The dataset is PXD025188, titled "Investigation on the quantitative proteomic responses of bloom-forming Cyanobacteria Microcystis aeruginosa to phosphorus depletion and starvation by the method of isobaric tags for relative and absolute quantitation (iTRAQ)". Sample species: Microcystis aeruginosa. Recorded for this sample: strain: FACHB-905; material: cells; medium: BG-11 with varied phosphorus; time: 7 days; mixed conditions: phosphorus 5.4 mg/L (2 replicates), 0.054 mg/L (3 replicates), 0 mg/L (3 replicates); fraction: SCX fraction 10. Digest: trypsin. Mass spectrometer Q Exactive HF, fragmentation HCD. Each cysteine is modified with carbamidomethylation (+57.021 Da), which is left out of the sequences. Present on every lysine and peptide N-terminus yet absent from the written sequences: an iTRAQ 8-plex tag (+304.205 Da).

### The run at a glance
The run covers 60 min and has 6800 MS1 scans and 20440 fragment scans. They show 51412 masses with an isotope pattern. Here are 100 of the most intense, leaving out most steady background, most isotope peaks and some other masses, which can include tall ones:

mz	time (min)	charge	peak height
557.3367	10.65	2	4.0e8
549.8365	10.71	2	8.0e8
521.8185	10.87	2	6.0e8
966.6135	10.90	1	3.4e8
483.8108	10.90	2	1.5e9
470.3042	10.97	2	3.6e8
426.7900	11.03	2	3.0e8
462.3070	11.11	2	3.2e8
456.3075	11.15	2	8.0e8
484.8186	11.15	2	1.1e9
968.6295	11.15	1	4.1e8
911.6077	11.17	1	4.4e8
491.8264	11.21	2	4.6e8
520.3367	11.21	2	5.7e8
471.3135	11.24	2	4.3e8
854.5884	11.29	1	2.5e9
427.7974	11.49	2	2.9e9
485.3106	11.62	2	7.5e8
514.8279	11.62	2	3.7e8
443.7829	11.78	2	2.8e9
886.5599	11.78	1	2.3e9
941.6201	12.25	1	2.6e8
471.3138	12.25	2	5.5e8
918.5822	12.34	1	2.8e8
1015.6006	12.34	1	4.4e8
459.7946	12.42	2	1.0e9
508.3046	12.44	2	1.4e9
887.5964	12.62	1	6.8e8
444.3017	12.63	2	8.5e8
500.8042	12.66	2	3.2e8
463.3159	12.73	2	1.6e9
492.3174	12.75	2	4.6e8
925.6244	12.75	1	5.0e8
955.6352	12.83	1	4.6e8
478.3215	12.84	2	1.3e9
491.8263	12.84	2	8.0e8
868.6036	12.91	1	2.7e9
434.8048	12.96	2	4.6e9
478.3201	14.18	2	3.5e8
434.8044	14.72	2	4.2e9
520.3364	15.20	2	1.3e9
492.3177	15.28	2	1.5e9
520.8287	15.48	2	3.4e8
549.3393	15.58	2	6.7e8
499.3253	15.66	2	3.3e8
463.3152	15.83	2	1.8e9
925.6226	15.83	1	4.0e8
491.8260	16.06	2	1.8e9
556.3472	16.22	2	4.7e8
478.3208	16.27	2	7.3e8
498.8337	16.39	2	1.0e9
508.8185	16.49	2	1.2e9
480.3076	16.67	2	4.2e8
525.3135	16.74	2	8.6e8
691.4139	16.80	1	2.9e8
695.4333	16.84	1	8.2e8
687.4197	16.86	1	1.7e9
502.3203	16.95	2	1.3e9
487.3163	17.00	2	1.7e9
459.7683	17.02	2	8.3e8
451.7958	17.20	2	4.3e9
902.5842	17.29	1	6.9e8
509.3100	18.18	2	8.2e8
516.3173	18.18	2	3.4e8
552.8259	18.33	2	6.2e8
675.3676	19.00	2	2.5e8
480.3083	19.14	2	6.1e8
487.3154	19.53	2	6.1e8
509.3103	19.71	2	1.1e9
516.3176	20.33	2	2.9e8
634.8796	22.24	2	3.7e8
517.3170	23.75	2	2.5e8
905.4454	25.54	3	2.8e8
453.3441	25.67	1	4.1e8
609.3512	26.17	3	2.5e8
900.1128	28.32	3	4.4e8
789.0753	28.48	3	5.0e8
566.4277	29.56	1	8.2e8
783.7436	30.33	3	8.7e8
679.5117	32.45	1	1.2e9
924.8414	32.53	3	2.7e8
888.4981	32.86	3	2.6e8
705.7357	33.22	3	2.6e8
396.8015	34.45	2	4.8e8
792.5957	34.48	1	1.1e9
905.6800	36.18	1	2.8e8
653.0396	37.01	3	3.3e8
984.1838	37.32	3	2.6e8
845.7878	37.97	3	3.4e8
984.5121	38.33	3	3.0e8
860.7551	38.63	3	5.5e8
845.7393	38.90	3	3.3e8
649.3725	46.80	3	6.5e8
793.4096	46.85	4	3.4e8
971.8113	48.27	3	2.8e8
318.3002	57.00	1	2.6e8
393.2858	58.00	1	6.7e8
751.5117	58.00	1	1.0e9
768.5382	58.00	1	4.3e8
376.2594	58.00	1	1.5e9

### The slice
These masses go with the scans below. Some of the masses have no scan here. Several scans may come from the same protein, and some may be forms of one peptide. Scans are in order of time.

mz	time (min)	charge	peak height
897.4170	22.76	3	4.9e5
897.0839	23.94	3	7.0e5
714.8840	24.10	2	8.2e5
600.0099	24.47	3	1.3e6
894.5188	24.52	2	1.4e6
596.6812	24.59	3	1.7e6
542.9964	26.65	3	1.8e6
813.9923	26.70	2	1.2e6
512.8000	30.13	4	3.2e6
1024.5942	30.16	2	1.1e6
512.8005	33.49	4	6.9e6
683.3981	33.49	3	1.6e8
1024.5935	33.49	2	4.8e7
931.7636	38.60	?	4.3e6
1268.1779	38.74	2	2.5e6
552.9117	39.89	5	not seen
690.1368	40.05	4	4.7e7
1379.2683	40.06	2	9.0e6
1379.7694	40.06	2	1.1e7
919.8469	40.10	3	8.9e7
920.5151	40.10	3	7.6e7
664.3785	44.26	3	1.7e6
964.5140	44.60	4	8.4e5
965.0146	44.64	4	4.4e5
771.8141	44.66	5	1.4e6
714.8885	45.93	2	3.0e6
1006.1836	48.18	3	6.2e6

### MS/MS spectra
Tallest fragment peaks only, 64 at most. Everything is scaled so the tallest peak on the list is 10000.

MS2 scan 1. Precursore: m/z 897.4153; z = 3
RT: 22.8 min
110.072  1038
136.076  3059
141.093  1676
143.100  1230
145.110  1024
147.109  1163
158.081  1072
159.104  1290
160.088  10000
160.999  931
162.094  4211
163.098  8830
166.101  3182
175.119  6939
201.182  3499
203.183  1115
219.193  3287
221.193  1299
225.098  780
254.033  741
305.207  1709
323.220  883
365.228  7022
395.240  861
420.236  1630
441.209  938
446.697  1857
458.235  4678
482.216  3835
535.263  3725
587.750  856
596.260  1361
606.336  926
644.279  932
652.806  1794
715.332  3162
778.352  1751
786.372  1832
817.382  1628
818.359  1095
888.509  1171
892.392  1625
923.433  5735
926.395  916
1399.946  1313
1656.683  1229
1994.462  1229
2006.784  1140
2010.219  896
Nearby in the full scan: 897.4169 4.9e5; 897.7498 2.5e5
Ion assignments: 175.119 (y1), 458.235 (y4), 715.332 (y7), 786.372 (y8), 923.433 (y9), 420.236 (b1), 535.263 (b2), 778.352 (b4), 892.392 (b5), 441.209 (y4-NH3), 110.072 (imm. H), 136.076 (imm. Y)
Potential peptides:
#1 DDENNAN[Deamidated]NLYIANHAGAEPADR at M+1	unlikely, 35%
#2 DDENNANN[Deamidated]LYIANHAGAEPADR at M+1	unlikely, 30%
#3 DDENNAN[Deamidated]NLYIAN[Deamidated]HAGAEPADR	unlikely, 10%
#4 DDENNANN[Deamidated]LYIAN[Deamidated]HAGAEPADR	unlikely, 5%

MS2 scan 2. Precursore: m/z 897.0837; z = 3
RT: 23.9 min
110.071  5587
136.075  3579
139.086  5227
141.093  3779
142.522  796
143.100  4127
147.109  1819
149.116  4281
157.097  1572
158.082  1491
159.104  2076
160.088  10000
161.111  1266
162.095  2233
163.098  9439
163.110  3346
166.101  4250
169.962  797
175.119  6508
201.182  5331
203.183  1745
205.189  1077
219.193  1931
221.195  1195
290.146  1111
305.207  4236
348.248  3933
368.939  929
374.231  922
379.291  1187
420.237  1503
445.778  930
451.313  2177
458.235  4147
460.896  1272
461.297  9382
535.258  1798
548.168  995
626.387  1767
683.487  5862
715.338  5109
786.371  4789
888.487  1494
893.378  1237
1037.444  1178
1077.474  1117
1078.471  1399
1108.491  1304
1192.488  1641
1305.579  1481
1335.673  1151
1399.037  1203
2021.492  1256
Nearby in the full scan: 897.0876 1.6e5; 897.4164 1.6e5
Ion assignments: 175.119 (y1), 290.146 (y2), 458.235 (y4), 715.338 (y7), 786.371 (y8), 420.237 (b1), 535.258 (b2), 893.378 (b5), 1078.471 (b7), 1192.488 (b8), 1305.579 (b9), 110.071 (imm. H), 136.075 (imm. Y)
Potential peptides:
#1 DDENN[Deamidated]ANNLYIANHAGAEPADR	possible, 60%
#2 DDEN[Deamidated]NANNLYIANHAGAEPADR	unlikely, 35%

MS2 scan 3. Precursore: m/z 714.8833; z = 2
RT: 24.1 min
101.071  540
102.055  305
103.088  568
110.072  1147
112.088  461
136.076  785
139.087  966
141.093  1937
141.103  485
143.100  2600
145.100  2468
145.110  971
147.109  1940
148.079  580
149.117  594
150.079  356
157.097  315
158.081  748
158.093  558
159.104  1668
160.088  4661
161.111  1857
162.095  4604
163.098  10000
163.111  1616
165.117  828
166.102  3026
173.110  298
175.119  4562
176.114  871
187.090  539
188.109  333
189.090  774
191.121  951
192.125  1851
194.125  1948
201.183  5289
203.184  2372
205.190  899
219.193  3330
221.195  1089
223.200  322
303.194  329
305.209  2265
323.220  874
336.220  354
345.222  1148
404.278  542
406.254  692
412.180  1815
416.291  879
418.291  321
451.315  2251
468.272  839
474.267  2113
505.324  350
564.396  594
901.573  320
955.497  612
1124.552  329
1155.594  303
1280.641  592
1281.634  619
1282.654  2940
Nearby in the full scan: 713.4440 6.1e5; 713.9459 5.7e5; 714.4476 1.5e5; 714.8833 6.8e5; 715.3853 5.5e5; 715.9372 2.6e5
Ion assignments: 175.119 (y1), 345.222 (y3), 474.267 (y4), 406.254 (b1), 505.324 (b2), 955.497 (b6), 1155.594 (b8), 158.093 (y1-NH3), 102.055 (imm. E), 112.088 (imm. R-NH3), 305.209 (whole tag)
Potential peptides:
#1 TVFTSDEAVR	probable, 90%

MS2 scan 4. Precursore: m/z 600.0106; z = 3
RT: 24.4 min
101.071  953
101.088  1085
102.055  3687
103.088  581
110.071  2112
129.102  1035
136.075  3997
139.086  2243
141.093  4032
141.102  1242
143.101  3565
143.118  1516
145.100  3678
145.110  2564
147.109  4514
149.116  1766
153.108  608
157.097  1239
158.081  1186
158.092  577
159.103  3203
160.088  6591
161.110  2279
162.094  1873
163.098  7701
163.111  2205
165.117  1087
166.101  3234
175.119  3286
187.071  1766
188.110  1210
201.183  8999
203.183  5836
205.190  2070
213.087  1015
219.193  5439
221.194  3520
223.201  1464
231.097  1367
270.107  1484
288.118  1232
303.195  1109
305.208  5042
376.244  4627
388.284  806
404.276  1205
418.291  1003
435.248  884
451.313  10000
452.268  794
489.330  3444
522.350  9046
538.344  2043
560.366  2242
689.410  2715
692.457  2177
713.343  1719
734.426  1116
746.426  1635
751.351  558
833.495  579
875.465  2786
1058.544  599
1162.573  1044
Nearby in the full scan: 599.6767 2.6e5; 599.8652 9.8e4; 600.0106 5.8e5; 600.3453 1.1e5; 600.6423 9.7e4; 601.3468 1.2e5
Ion assignments: 451.313 (y1), 522.350 (y2), 692.457 (y4), 376.244 (b1), 489.330 (b2), 560.366 (b3), 689.410 (b4), 746.426 (b5), 875.465 (b6), 1162.573 (b9), 270.107 (internal-GET-H2O), 288.118 (internal-GET), 102.055 (imm. E), 305.208 (whole tag)
Potential peptides:
#1 ALAEGETEGIAK at M+1	confident, 99%

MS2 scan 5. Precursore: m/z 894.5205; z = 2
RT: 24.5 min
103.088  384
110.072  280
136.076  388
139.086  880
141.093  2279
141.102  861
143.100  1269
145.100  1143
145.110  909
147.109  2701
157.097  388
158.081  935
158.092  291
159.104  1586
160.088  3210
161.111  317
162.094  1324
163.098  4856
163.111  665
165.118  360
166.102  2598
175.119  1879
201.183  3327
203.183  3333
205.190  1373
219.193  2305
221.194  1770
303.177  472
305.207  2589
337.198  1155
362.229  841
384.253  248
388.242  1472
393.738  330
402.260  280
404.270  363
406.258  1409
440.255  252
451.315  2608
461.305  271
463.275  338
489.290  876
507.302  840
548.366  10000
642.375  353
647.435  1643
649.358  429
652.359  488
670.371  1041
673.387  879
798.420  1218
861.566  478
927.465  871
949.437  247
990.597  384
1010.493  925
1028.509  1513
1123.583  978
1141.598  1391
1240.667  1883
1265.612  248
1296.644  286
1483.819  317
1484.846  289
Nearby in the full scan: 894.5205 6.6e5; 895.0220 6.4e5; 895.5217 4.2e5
Ion assignments: 451.315 (y1), 548.366 (y2), 647.435 (y3), 861.566 (y5), 990.597 (y6), 406.258 (b1), 507.302 (b2), 670.371 (b3), 798.420 (b4), 927.465 (b5), 1028.509 (b6), 1141.598 (b7), 1240.667 (b8), 489.290 (b2-H2O), 652.359 (b3-H2O), 1010.493 (b6-H2O), 1123.583 (b7-H2O), 642.375 (a3), 136.076 (imm. Y)
Potential peptides:
#1 TTYQETIVPK	confident, 99%

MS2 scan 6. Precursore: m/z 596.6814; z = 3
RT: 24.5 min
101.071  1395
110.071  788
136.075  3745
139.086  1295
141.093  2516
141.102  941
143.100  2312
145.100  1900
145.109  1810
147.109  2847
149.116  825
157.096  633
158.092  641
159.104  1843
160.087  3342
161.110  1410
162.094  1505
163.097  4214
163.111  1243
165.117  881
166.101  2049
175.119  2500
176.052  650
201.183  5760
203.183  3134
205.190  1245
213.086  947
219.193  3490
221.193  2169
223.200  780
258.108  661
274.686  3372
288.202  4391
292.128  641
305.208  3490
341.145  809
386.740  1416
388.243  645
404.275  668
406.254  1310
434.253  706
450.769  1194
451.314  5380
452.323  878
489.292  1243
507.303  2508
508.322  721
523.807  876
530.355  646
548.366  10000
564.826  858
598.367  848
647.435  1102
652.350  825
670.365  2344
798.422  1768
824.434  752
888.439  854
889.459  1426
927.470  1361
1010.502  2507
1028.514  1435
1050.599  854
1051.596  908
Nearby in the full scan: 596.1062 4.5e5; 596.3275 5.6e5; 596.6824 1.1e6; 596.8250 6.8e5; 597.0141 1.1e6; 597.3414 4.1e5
Same neutral mass as scan 5, in a different charge state and at about the same time. The peaks in common include scan 5's b2, b3, b4, b5, b6, y1, y2 and y3.
Ion assignments: 451.314 (y1), 548.366 (y2), 274.686 (y2++), 647.435 (y3), 406.254 (b1), 507.303 (b2), 670.365 (b3), 798.422 (b4), 927.470 (b5), 1028.514 (b6), 530.355 (y2-H2O), 489.292 (b2-H2O), 652.350 (b3-H2O), 1010.502 (b6-H2O), 101.071 (imm. Q), 136.075 (imm. Y), 305.208 (whole tag)
Potential peptides:
#1 TTYQETIVPK	confident, 99%

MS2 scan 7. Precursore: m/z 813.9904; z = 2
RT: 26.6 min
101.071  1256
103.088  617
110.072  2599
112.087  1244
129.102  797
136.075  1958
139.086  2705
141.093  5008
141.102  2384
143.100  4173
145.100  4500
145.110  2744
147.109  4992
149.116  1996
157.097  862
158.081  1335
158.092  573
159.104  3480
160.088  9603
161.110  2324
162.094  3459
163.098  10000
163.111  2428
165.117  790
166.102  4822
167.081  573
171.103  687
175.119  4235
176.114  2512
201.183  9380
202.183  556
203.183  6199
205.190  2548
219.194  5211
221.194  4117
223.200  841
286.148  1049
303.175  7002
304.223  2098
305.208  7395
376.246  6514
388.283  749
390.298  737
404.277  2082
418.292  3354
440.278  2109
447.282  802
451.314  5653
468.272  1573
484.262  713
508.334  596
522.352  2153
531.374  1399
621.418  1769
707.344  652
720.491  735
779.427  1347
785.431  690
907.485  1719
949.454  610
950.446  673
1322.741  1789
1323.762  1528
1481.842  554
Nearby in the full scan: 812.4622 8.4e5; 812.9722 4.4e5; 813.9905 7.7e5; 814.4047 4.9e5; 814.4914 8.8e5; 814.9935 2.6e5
Ion assignments: 451.314 (y1), 522.352 (y2), 621.418 (y3), 720.491 (y4), 376.246 (b1), 447.282 (b2), 779.427 (b6), 907.485 (b7), 101.071 (imm. Q), 305.208 (whole tag)
Potential peptides:
#1 AAGGFAQVVAK	probable, 90%

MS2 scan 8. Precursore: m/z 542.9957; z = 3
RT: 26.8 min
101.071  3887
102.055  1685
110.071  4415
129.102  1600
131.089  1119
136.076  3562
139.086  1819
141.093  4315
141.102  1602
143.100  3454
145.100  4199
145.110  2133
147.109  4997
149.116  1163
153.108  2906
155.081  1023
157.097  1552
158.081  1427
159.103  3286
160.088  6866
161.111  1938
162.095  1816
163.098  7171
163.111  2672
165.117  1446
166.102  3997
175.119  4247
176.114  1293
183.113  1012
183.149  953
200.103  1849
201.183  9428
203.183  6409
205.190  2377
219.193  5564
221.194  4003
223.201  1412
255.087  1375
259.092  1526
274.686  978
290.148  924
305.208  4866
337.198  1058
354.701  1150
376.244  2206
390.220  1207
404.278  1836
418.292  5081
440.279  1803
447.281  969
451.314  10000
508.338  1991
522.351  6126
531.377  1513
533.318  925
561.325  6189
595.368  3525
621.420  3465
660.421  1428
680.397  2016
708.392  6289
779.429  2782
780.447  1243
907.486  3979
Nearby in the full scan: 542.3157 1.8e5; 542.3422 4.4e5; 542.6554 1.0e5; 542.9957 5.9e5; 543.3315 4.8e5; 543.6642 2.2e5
Same neutral mass as scan 7, in a different charge state and at about the same time. Shared peaks include that scan's b1, b2, b6, b7, y1, y2 and y3.
Ion assignments: 451.314 (y1), 522.351 (y2), 621.420 (y3), 376.244 (b1), 447.281 (b2), 561.325 (b4), 708.392 (b5), 779.429 (b6), 907.486 (b7), 680.397 (a5), 101.071 (imm. Q), 305.208 (whole tag)
Potential peptides:
#1 AAGGFAQVVAK	confident, 99%

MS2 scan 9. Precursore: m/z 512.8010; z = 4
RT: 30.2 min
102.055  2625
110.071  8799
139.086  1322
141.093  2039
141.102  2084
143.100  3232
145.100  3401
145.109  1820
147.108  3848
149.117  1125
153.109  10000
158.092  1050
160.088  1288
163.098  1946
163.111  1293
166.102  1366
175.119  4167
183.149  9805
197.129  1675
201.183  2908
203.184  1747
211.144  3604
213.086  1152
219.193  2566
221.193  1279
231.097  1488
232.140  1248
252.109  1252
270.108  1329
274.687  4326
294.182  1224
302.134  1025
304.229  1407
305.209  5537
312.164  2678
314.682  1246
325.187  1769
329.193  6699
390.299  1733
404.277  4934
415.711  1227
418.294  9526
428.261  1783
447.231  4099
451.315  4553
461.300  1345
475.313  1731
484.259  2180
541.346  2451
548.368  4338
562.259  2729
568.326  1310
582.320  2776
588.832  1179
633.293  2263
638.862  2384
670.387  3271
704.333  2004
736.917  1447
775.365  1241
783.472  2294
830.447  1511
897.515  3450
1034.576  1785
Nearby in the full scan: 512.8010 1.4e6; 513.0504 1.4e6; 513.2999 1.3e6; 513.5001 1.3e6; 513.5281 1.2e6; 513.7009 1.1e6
Ion assignments: 175.119 (y1), 232.140 (y2), 329.193 (y3), 428.261 (y4), 541.346 (y5), 670.387 (y6), 783.472 (y7), 897.515 (y8), 1034.576 (y9), 418.294 (b1), 158.092 (y1-NH3), 312.164 (y3-NH3), 390.299 (a1), 102.055 (imm. E), 110.071 (imm. H)
Potential peptides:
#1 IPLGTEVHNIELVPGR	confident, 99%

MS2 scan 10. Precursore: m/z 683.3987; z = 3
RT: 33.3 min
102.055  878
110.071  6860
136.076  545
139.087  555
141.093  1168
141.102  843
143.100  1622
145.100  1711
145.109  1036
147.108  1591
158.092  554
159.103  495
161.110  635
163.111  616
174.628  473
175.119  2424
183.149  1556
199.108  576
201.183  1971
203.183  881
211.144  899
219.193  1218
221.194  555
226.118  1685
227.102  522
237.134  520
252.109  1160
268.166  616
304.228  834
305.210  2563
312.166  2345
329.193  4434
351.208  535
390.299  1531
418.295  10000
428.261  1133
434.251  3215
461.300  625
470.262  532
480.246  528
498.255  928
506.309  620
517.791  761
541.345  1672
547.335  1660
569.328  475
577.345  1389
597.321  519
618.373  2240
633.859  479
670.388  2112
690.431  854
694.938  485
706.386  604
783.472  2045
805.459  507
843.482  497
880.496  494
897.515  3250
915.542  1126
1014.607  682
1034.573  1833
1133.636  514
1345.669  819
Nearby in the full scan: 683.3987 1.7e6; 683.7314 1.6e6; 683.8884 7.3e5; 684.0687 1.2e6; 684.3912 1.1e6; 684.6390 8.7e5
Same neutral mass as scan 9, in a different charge state, but 3 min later. Shared peaks include that scan's y1, y3, y4, y5, y6, y7, y8 and y9.
Ion assignments: 175.119 (y1), 329.193 (y3), 428.261 (y4), 541.345 (y5), 670.388 (y6), 783.472 (y7), 897.515 (y8), 1034.573 (y9), 517.791 (y9++), 1133.636 (y10), 418.295 (b1), 915.542 (b6), 1014.607 (b7), 158.092 (y1-NH3), 312.166 (y3-NH3), 390.299 (a1), 183.149 (internal-PL-CO), 211.144 (internal-PL), 237.134 (internal-VH), 252.109 (internal-HN), 268.166 (internal-PLG), 470.262 (internal-NIEL), 498.255 (internal-PLGTE), 597.321 (internal-PLGTEV), 102.055 (imm. E), 110.071 (imm. H), 305.210 (whole tag)
Potential peptides:
#1 IPLGTEVHNIELVPGR	confident, 99%

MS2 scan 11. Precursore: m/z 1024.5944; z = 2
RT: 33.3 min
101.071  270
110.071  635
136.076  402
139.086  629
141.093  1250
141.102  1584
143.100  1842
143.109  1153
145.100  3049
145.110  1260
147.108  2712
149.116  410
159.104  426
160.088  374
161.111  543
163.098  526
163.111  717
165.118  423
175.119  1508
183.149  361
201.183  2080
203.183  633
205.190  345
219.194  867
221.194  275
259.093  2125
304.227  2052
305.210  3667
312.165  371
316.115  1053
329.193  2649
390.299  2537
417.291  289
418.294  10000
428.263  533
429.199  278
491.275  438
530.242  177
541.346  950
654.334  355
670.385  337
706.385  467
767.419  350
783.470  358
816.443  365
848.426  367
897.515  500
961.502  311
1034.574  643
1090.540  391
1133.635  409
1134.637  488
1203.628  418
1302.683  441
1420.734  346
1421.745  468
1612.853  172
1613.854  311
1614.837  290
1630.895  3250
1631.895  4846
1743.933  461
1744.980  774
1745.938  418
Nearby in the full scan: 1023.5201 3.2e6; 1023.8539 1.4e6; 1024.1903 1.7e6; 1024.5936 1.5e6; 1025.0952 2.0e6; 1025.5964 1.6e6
The same neutral mass as scan 10, at another charge and at about the same time. The peaks in common include scan 10's y3, y4, y5, y6, y7, y8, y9 and y10.
Ion assignments: 175.119 (y1), 329.193 (y3), 428.263 (y4), 541.346 (y5), 670.385 (y6), 783.470 (y7), 897.515 (y8), 1034.574 (y9), 1133.635 (y10), 1420.734 (y13), 767.419 (y14++), 1630.895 (y15), 418.294 (b1), 312.165 (y3-NH3), 1613.854 (y15-NH3), 390.299 (a1), 110.071 (imm. H), 305.210 (whole tag), 1134.637 (y10 iso1), 1421.745 (y13 iso1), 1631.895 (y15 iso1)
Potential peptides:
#1 IPLGTEVHNIELVPGR	confident, 99%

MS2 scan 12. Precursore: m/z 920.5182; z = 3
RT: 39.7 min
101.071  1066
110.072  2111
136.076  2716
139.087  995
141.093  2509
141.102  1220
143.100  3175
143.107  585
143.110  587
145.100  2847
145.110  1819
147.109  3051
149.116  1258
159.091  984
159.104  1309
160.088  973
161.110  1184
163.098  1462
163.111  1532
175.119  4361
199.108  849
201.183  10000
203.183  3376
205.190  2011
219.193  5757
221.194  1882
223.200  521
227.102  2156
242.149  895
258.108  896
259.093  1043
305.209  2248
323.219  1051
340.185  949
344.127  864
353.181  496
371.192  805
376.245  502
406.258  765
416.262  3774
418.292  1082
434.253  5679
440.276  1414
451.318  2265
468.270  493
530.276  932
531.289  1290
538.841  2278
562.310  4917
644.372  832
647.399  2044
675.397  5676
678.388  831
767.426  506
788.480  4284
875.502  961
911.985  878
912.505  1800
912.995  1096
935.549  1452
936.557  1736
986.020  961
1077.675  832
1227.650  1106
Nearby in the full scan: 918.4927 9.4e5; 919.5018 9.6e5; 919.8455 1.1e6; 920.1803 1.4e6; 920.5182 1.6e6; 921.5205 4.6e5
Ion assignments: 175.119 (y1), 416.262 (y3), 531.289 (y4), 644.372 (y5), 538.841 (y6++), 911.985 (y12++), 434.253 (b1), 562.310 (b2), 675.397 (b3), 788.480 (b4), 935.549 (b5), 406.258 (a1), 647.399 (a3), 340.185 (internal-PEI), 101.071 (imm. Q), 136.076 (imm. Y), 936.557 (b5 iso1)
Potential peptides:
#1 EQLIFPEIEYDKIDQIR at M+2	confident, 99%

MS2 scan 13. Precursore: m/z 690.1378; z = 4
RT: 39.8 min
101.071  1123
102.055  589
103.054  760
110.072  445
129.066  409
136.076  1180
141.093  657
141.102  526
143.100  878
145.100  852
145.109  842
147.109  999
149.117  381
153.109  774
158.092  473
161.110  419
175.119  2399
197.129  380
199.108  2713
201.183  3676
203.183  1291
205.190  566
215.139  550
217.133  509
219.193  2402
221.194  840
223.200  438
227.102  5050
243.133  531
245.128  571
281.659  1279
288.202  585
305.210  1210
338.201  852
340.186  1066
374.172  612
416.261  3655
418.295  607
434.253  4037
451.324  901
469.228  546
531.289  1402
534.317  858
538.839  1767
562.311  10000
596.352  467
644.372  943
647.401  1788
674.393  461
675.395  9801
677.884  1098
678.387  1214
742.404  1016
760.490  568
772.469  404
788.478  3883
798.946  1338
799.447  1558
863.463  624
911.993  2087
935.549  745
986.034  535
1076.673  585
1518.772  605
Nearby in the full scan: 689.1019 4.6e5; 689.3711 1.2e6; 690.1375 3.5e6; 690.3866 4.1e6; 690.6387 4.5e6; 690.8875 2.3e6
Ion assignments: 175.119 (y1), 288.202 (y2), 416.261 (y3), 531.289 (y4), 644.372 (y5), 1076.673 (y6), 538.839 (y6++), 596.352 (y7++), 677.884 (y8++), 742.404 (y9++), 798.946 (y10++), 863.463 (y11++), 911.993 (y12++), 434.253 (b1), 562.311 (b2), 675.395 (b3), 788.478 (b4), 935.549 (b5), 158.092 (y1-NH3), 534.317 (a2), 647.401 (a3), 760.490 (a4), 199.108 (internal-PE-CO), 215.139 (internal-EI-CO), 217.133 (internal-FP-CO), 227.102 (internal-PE), 243.133 (internal-EI), 245.128 (internal-FP), 340.186 (internal-PEI), 374.172 (internal-FPE), 469.228 (internal-PEIE), 101.071 (imm. Q), 102.055 (imm. E), 136.076 (imm. Y), 305.210 (whole tag), 678.387 (y8++ iso1), 799.447 (y10++ iso1)
Potential peptides:
#1 EQLIFPEIEYDKIDQIR	confident, 99%

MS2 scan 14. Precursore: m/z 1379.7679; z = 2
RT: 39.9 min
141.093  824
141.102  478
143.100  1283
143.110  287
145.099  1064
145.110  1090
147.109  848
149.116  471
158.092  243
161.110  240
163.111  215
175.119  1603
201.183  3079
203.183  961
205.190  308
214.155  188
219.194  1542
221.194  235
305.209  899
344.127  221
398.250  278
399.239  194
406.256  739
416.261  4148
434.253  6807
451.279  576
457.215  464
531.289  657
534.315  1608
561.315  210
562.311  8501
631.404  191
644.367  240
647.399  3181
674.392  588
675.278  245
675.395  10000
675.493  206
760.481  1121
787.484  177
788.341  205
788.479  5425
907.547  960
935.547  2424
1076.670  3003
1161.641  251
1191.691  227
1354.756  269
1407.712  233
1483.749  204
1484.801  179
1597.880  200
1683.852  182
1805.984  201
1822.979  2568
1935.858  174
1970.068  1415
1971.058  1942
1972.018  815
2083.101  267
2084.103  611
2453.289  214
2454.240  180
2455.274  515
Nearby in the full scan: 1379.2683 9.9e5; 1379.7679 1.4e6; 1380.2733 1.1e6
Ion assignments: 175.119 (y1), 416.261 (y3), 531.289 (y4), 644.367 (y5), 1076.670 (y6), 1191.691 (y7), 1354.756 (y8), 1822.979 (y12), 434.253 (b1), 562.311 (b2), 675.395 (b3), 788.479 (b4), 935.547 (b5), 1161.641 (b7), 158.092 (y1-NH3), 398.250 (y3-H2O), 399.239 (y3-NH3), 2453.289 (b15-NH3), 406.256 (a1), 534.315 (a2), 647.399 (a3), 760.481 (a4), 907.547 (a5), 305.209 (whole tag)
Potential peptides:
#1 EQLIFPEIEYDKIDQIR at M+1	confident, 99%

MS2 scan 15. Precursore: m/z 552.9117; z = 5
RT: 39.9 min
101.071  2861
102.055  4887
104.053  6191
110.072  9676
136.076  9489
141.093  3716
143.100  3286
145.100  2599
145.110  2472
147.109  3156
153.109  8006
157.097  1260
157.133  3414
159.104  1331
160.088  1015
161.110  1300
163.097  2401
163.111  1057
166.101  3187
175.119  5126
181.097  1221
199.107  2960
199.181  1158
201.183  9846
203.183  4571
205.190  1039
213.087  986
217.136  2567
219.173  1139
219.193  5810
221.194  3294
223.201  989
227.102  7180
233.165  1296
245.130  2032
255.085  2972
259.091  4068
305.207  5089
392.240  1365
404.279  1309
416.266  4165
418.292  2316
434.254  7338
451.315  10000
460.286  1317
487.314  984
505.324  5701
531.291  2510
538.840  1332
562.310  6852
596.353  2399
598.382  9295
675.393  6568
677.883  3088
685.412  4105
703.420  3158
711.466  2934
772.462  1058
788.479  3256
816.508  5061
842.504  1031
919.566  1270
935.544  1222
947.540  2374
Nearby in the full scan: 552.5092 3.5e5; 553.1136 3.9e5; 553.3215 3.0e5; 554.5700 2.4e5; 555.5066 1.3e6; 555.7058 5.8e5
Ion assignments: 175.119 (y1), 416.266 (y3), 531.291 (y4), 538.840 (y6++), 596.353 (y7++), 677.883 (y8++), 434.254 (b1), 562.310 (b2), 675.393 (b3), 788.479 (b4), 935.544 (b5), 101.071 (imm. Q), 102.055 (imm. E), 136.076 (imm. Y)
Potential peptides:
#1 EQLIFPEIEYDKIDQIR at M+3	confident, 99%

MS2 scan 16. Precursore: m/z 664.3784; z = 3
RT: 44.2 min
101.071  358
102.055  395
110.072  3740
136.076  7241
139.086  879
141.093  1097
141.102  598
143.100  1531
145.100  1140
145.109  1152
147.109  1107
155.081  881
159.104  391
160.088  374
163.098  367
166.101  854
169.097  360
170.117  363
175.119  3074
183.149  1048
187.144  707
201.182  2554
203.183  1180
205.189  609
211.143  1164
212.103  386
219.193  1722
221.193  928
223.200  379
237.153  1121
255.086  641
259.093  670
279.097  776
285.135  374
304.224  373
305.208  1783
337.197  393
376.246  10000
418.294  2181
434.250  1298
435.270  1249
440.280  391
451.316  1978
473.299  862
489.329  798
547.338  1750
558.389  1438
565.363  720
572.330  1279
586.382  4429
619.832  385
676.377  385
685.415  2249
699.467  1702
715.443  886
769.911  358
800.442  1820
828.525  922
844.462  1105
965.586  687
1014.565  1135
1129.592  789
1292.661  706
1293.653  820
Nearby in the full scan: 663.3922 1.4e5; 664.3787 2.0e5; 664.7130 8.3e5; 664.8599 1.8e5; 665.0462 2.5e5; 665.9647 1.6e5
Ion assignments: 175.119 (y1), 435.270 (y3), 572.330 (y4), 685.415 (y5), 800.442 (y6), 1014.565 (y8), 1129.592 (y9), 1292.661 (y10), 376.246 (b1), 473.299 (b2), 586.382 (b3), 699.467 (b4), 558.389 (a3), 183.149 (internal-PI-CO), 211.143 (internal-PI), 279.097 (internal-YD), 285.135 (internal-HF), 110.072 (imm. H), 136.076 (imm. Y), 1293.653 (y10 iso1)
Potential peptides:
#1 APIIYDTIDLHFLR	confident, 99%

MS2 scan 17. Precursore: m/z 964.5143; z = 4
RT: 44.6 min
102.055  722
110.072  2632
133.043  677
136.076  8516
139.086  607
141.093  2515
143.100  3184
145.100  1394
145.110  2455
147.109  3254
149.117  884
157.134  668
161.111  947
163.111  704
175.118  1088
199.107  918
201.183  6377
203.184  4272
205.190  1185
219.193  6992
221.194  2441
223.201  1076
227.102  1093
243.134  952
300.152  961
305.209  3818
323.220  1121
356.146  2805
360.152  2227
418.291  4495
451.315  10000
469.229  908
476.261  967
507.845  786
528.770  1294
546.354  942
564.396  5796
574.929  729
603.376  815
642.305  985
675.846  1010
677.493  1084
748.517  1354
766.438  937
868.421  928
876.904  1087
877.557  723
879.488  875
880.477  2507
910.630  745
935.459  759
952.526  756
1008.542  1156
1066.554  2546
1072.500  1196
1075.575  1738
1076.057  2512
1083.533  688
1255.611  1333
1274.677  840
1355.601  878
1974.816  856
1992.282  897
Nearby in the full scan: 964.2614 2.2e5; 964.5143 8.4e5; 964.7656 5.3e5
Ion assignments: 451.315 (y1), 564.396 (y2), 677.493 (y3), 748.517 (y4), 877.557 (y5), 418.291 (b1), 546.354 (b2), 603.376 (b3), 766.438 (b4), 880.477 (b5), 1008.542 (b7), 1075.575 (b14++), 1066.554 (b14-H2O++), 356.146 (internal-PEE), 360.152 (internal-PFD), 469.229 (internal-PEEL), 102.055 (imm. E), 133.043 (imm. C(cam)), 136.076 (imm. Y), 305.209 (whole tag)
Potential peptides:
#1 IQGYNAGCDAYLSKPFDPEELEALIK at M+1	probable, 90%

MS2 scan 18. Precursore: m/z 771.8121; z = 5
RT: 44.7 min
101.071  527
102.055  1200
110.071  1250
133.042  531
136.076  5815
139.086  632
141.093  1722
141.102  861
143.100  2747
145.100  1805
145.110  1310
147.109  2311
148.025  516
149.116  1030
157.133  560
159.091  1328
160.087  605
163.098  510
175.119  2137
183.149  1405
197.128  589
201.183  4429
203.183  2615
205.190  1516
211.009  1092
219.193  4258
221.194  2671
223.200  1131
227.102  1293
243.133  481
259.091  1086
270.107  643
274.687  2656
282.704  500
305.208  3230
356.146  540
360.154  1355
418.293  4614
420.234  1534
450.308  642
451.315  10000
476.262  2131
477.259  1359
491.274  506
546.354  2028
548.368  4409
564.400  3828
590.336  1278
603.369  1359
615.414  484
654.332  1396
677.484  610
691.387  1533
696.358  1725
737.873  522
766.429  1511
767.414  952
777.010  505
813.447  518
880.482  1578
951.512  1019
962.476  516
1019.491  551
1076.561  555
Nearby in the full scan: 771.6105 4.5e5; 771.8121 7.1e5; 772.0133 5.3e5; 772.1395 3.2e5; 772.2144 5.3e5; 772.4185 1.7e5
Ion assignments: 451.315 (y1), 564.400 (y2), 282.704 (y2++), 677.484 (y3), 418.293 (b1), 546.354 (b2), 603.369 (b3), 766.429 (b4), 880.482 (b5), 951.512 (b6), 356.146 (internal-PEE), 360.154 (internal-PFD), 101.071 (imm. Q), 102.055 (imm. E), 133.042 (imm. C(cam)), 136.076 (imm. Y), 305.208 (whole tag)
Potential peptides:
#1 IQGYNAGCDAYLSKPFDPEELEALIK at M+1	probable, 90%

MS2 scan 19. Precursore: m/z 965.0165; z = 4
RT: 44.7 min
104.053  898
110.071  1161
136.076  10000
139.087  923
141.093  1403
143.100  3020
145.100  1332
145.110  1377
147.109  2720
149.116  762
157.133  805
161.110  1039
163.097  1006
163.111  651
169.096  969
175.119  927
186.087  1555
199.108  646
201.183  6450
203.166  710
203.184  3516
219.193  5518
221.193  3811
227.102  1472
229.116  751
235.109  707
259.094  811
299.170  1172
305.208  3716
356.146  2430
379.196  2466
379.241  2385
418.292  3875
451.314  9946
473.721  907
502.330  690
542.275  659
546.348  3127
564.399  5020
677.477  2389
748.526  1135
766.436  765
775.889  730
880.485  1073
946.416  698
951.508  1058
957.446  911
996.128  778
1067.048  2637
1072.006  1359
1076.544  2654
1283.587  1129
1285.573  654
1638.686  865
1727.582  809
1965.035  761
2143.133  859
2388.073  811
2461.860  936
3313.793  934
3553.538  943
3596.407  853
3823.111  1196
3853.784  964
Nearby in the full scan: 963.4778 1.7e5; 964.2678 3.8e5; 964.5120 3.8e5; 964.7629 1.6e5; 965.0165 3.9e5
Ion assignments: 451.314 (y1), 564.399 (y2), 677.477 (y3), 748.526 (y4), 418.292 (b1), 546.348 (b2), 766.436 (b4), 880.485 (b5), 951.508 (b6), 1283.587 (b9), 1067.048 (b14-NH3++), 136.076 (imm. Y), 305.208 (whole tag)
Potential peptides:
#1 IQGYNAGCDAYLSKPFDPEELEALIK at M+3	probable, 90%

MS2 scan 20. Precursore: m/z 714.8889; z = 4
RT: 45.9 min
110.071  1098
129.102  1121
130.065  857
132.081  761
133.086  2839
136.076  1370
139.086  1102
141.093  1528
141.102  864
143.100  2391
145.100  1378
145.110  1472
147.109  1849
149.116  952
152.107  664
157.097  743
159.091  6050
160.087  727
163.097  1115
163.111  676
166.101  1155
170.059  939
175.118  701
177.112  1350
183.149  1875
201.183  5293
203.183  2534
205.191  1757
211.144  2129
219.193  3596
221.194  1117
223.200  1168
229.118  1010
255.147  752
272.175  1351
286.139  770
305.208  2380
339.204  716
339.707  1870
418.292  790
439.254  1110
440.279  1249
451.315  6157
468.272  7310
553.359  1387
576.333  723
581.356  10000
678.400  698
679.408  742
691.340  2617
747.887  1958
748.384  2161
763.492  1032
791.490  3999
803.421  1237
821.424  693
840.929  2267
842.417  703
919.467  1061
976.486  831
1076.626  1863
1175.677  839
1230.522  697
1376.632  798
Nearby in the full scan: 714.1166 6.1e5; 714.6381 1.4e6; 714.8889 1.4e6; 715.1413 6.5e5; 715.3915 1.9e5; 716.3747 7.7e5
Ion assignments: 451.315 (y1), 691.340 (y8++), 747.887 (y9++), 840.929 (y10++), 976.486 (y13++), 468.272 (b1), 581.356 (b2), 678.400 (b3), 791.490 (b4), 1076.626 (b7), 1175.677 (b8), 440.279 (a1), 553.359 (a2), 763.492 (a4), 129.102 (internal-GV-CO), 157.097 (internal-GV), 183.149 (internal-LP-CO), 211.144 (internal-LP), 229.118 (internal-ID), 286.139 (internal-IDG), 439.254 (internal-PLID), 136.076 (imm. Y), 159.091 (imm. W), 305.208 (whole tag), 679.408 (b3 iso1), 748.384 (y9++ iso1)
Potential peptides:
#1 YLPLIDGVWLCRPELCDK at M+1	confident, 99%

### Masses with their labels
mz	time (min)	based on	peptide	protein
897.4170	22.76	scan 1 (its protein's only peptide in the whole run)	DDENNAN[Deamidated]NLYIANHAGAEPADR at M+1 (modification uncertain)	HNH endonuclease (B0JLA2) (rests on one peptide)
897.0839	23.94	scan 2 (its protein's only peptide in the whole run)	DDENN[Deamidated]ANNLYIANHAGAEPADR (site uncertain)	HNH endonuclease (B0JLA2) (rests on one peptide)
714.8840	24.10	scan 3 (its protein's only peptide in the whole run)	TVFTSDEAVR	Dihydrolipoyl dehydrogenase (B0JWY0) (rests on one peptide)
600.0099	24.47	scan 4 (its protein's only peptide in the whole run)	ALAEGETEGIAK at M+1	Dihydrolipoyl dehydrogenase (B0JWY0) (rests on one peptide)
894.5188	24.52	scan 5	TTYQETIVPK	rplE
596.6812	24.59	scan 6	TTYQETIVPK	rplE
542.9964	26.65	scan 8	AAGGFAQVVAK	rplB
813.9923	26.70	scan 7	AAGGFAQVVAK	rplB
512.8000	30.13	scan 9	IPLGTEVHNIELVPGR	rplB
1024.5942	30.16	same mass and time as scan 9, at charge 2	IPLGTEVHNIELVPGR	rplB
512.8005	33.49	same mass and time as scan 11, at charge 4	IPLGTEVHNIELVPGR	rplB
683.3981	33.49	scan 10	IPLGTEVHNIELVPGR	rplB
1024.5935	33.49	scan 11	IPLGTEVHNIELVPGR	rplB
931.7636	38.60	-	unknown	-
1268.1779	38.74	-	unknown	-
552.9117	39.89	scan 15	EQLIFPEIEYDKIDQIR at M+3	rplE
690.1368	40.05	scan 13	EQLIFPEIEYDKIDQIR	rplE
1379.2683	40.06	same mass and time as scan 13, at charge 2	EQLIFPEIEYDKIDQIR	rplE
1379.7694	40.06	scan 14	EQLIFPEIEYDKIDQIR at M+1	rplE
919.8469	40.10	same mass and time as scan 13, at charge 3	EQLIFPEIEYDKIDQIR	rplE
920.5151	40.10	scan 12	EQLIFPEIEYDKIDQIR at M+2	rplE
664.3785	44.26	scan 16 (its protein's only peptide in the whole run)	APIIYDTIDLHFLR	Glycosyl transferase family 2 (B0JYA3) (rests on one peptide)
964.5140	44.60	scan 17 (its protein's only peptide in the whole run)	IQGYNAGCDAYLSKPFDPEELEALIK at M+1	Two component transcriptional regulator (B0JW98) (rests on one peptide)
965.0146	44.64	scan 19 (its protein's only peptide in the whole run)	IQGYNAGCDAYLSKPFDPEELEALIK at M+3	Two component transcriptional regulator (B0JW98) (rests on one peptide)
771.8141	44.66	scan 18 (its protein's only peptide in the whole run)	IQGYNAGCDAYLSKPFDPEELEALIK at M+1	Two component transcriptional regulator (B0JW98) (rests on one peptide)
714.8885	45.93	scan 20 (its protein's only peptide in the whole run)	YLPLIDGVWLCRPELCDK at M+1	Glycosyl transferase family 2 (B0JYA3) (rests on one peptide)
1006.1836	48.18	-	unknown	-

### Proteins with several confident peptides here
- Scans 3 and 4: 2 peptides of Dihydrolipoyl dehydrogenase (MAE_50450, B0JWY0). These scans cover residues 171-180 and 409-420 of its 485 residues.
- Scans 5, 6, 12, 13, 14 and 15: 2 peptides of Large ribosomal subunit protein uL5 (rplE, B0JHZ1). These scans cover residues 7-16 and 135-151 of its 179 residues.
- Scans 7, 8, 9, 10 and 11: 2 peptides of Large ribosomal subunit protein uL2 (rplB, B0JI00). These scans cover residues 135-150 and 157-167 of its 277 residues.
- Scans 16 and 20: 2 peptides of Glycosyl transferase family 2 (MAE_53190, B0JYA3). These scans cover residues 413-430 and 441-454 of its 708 residues.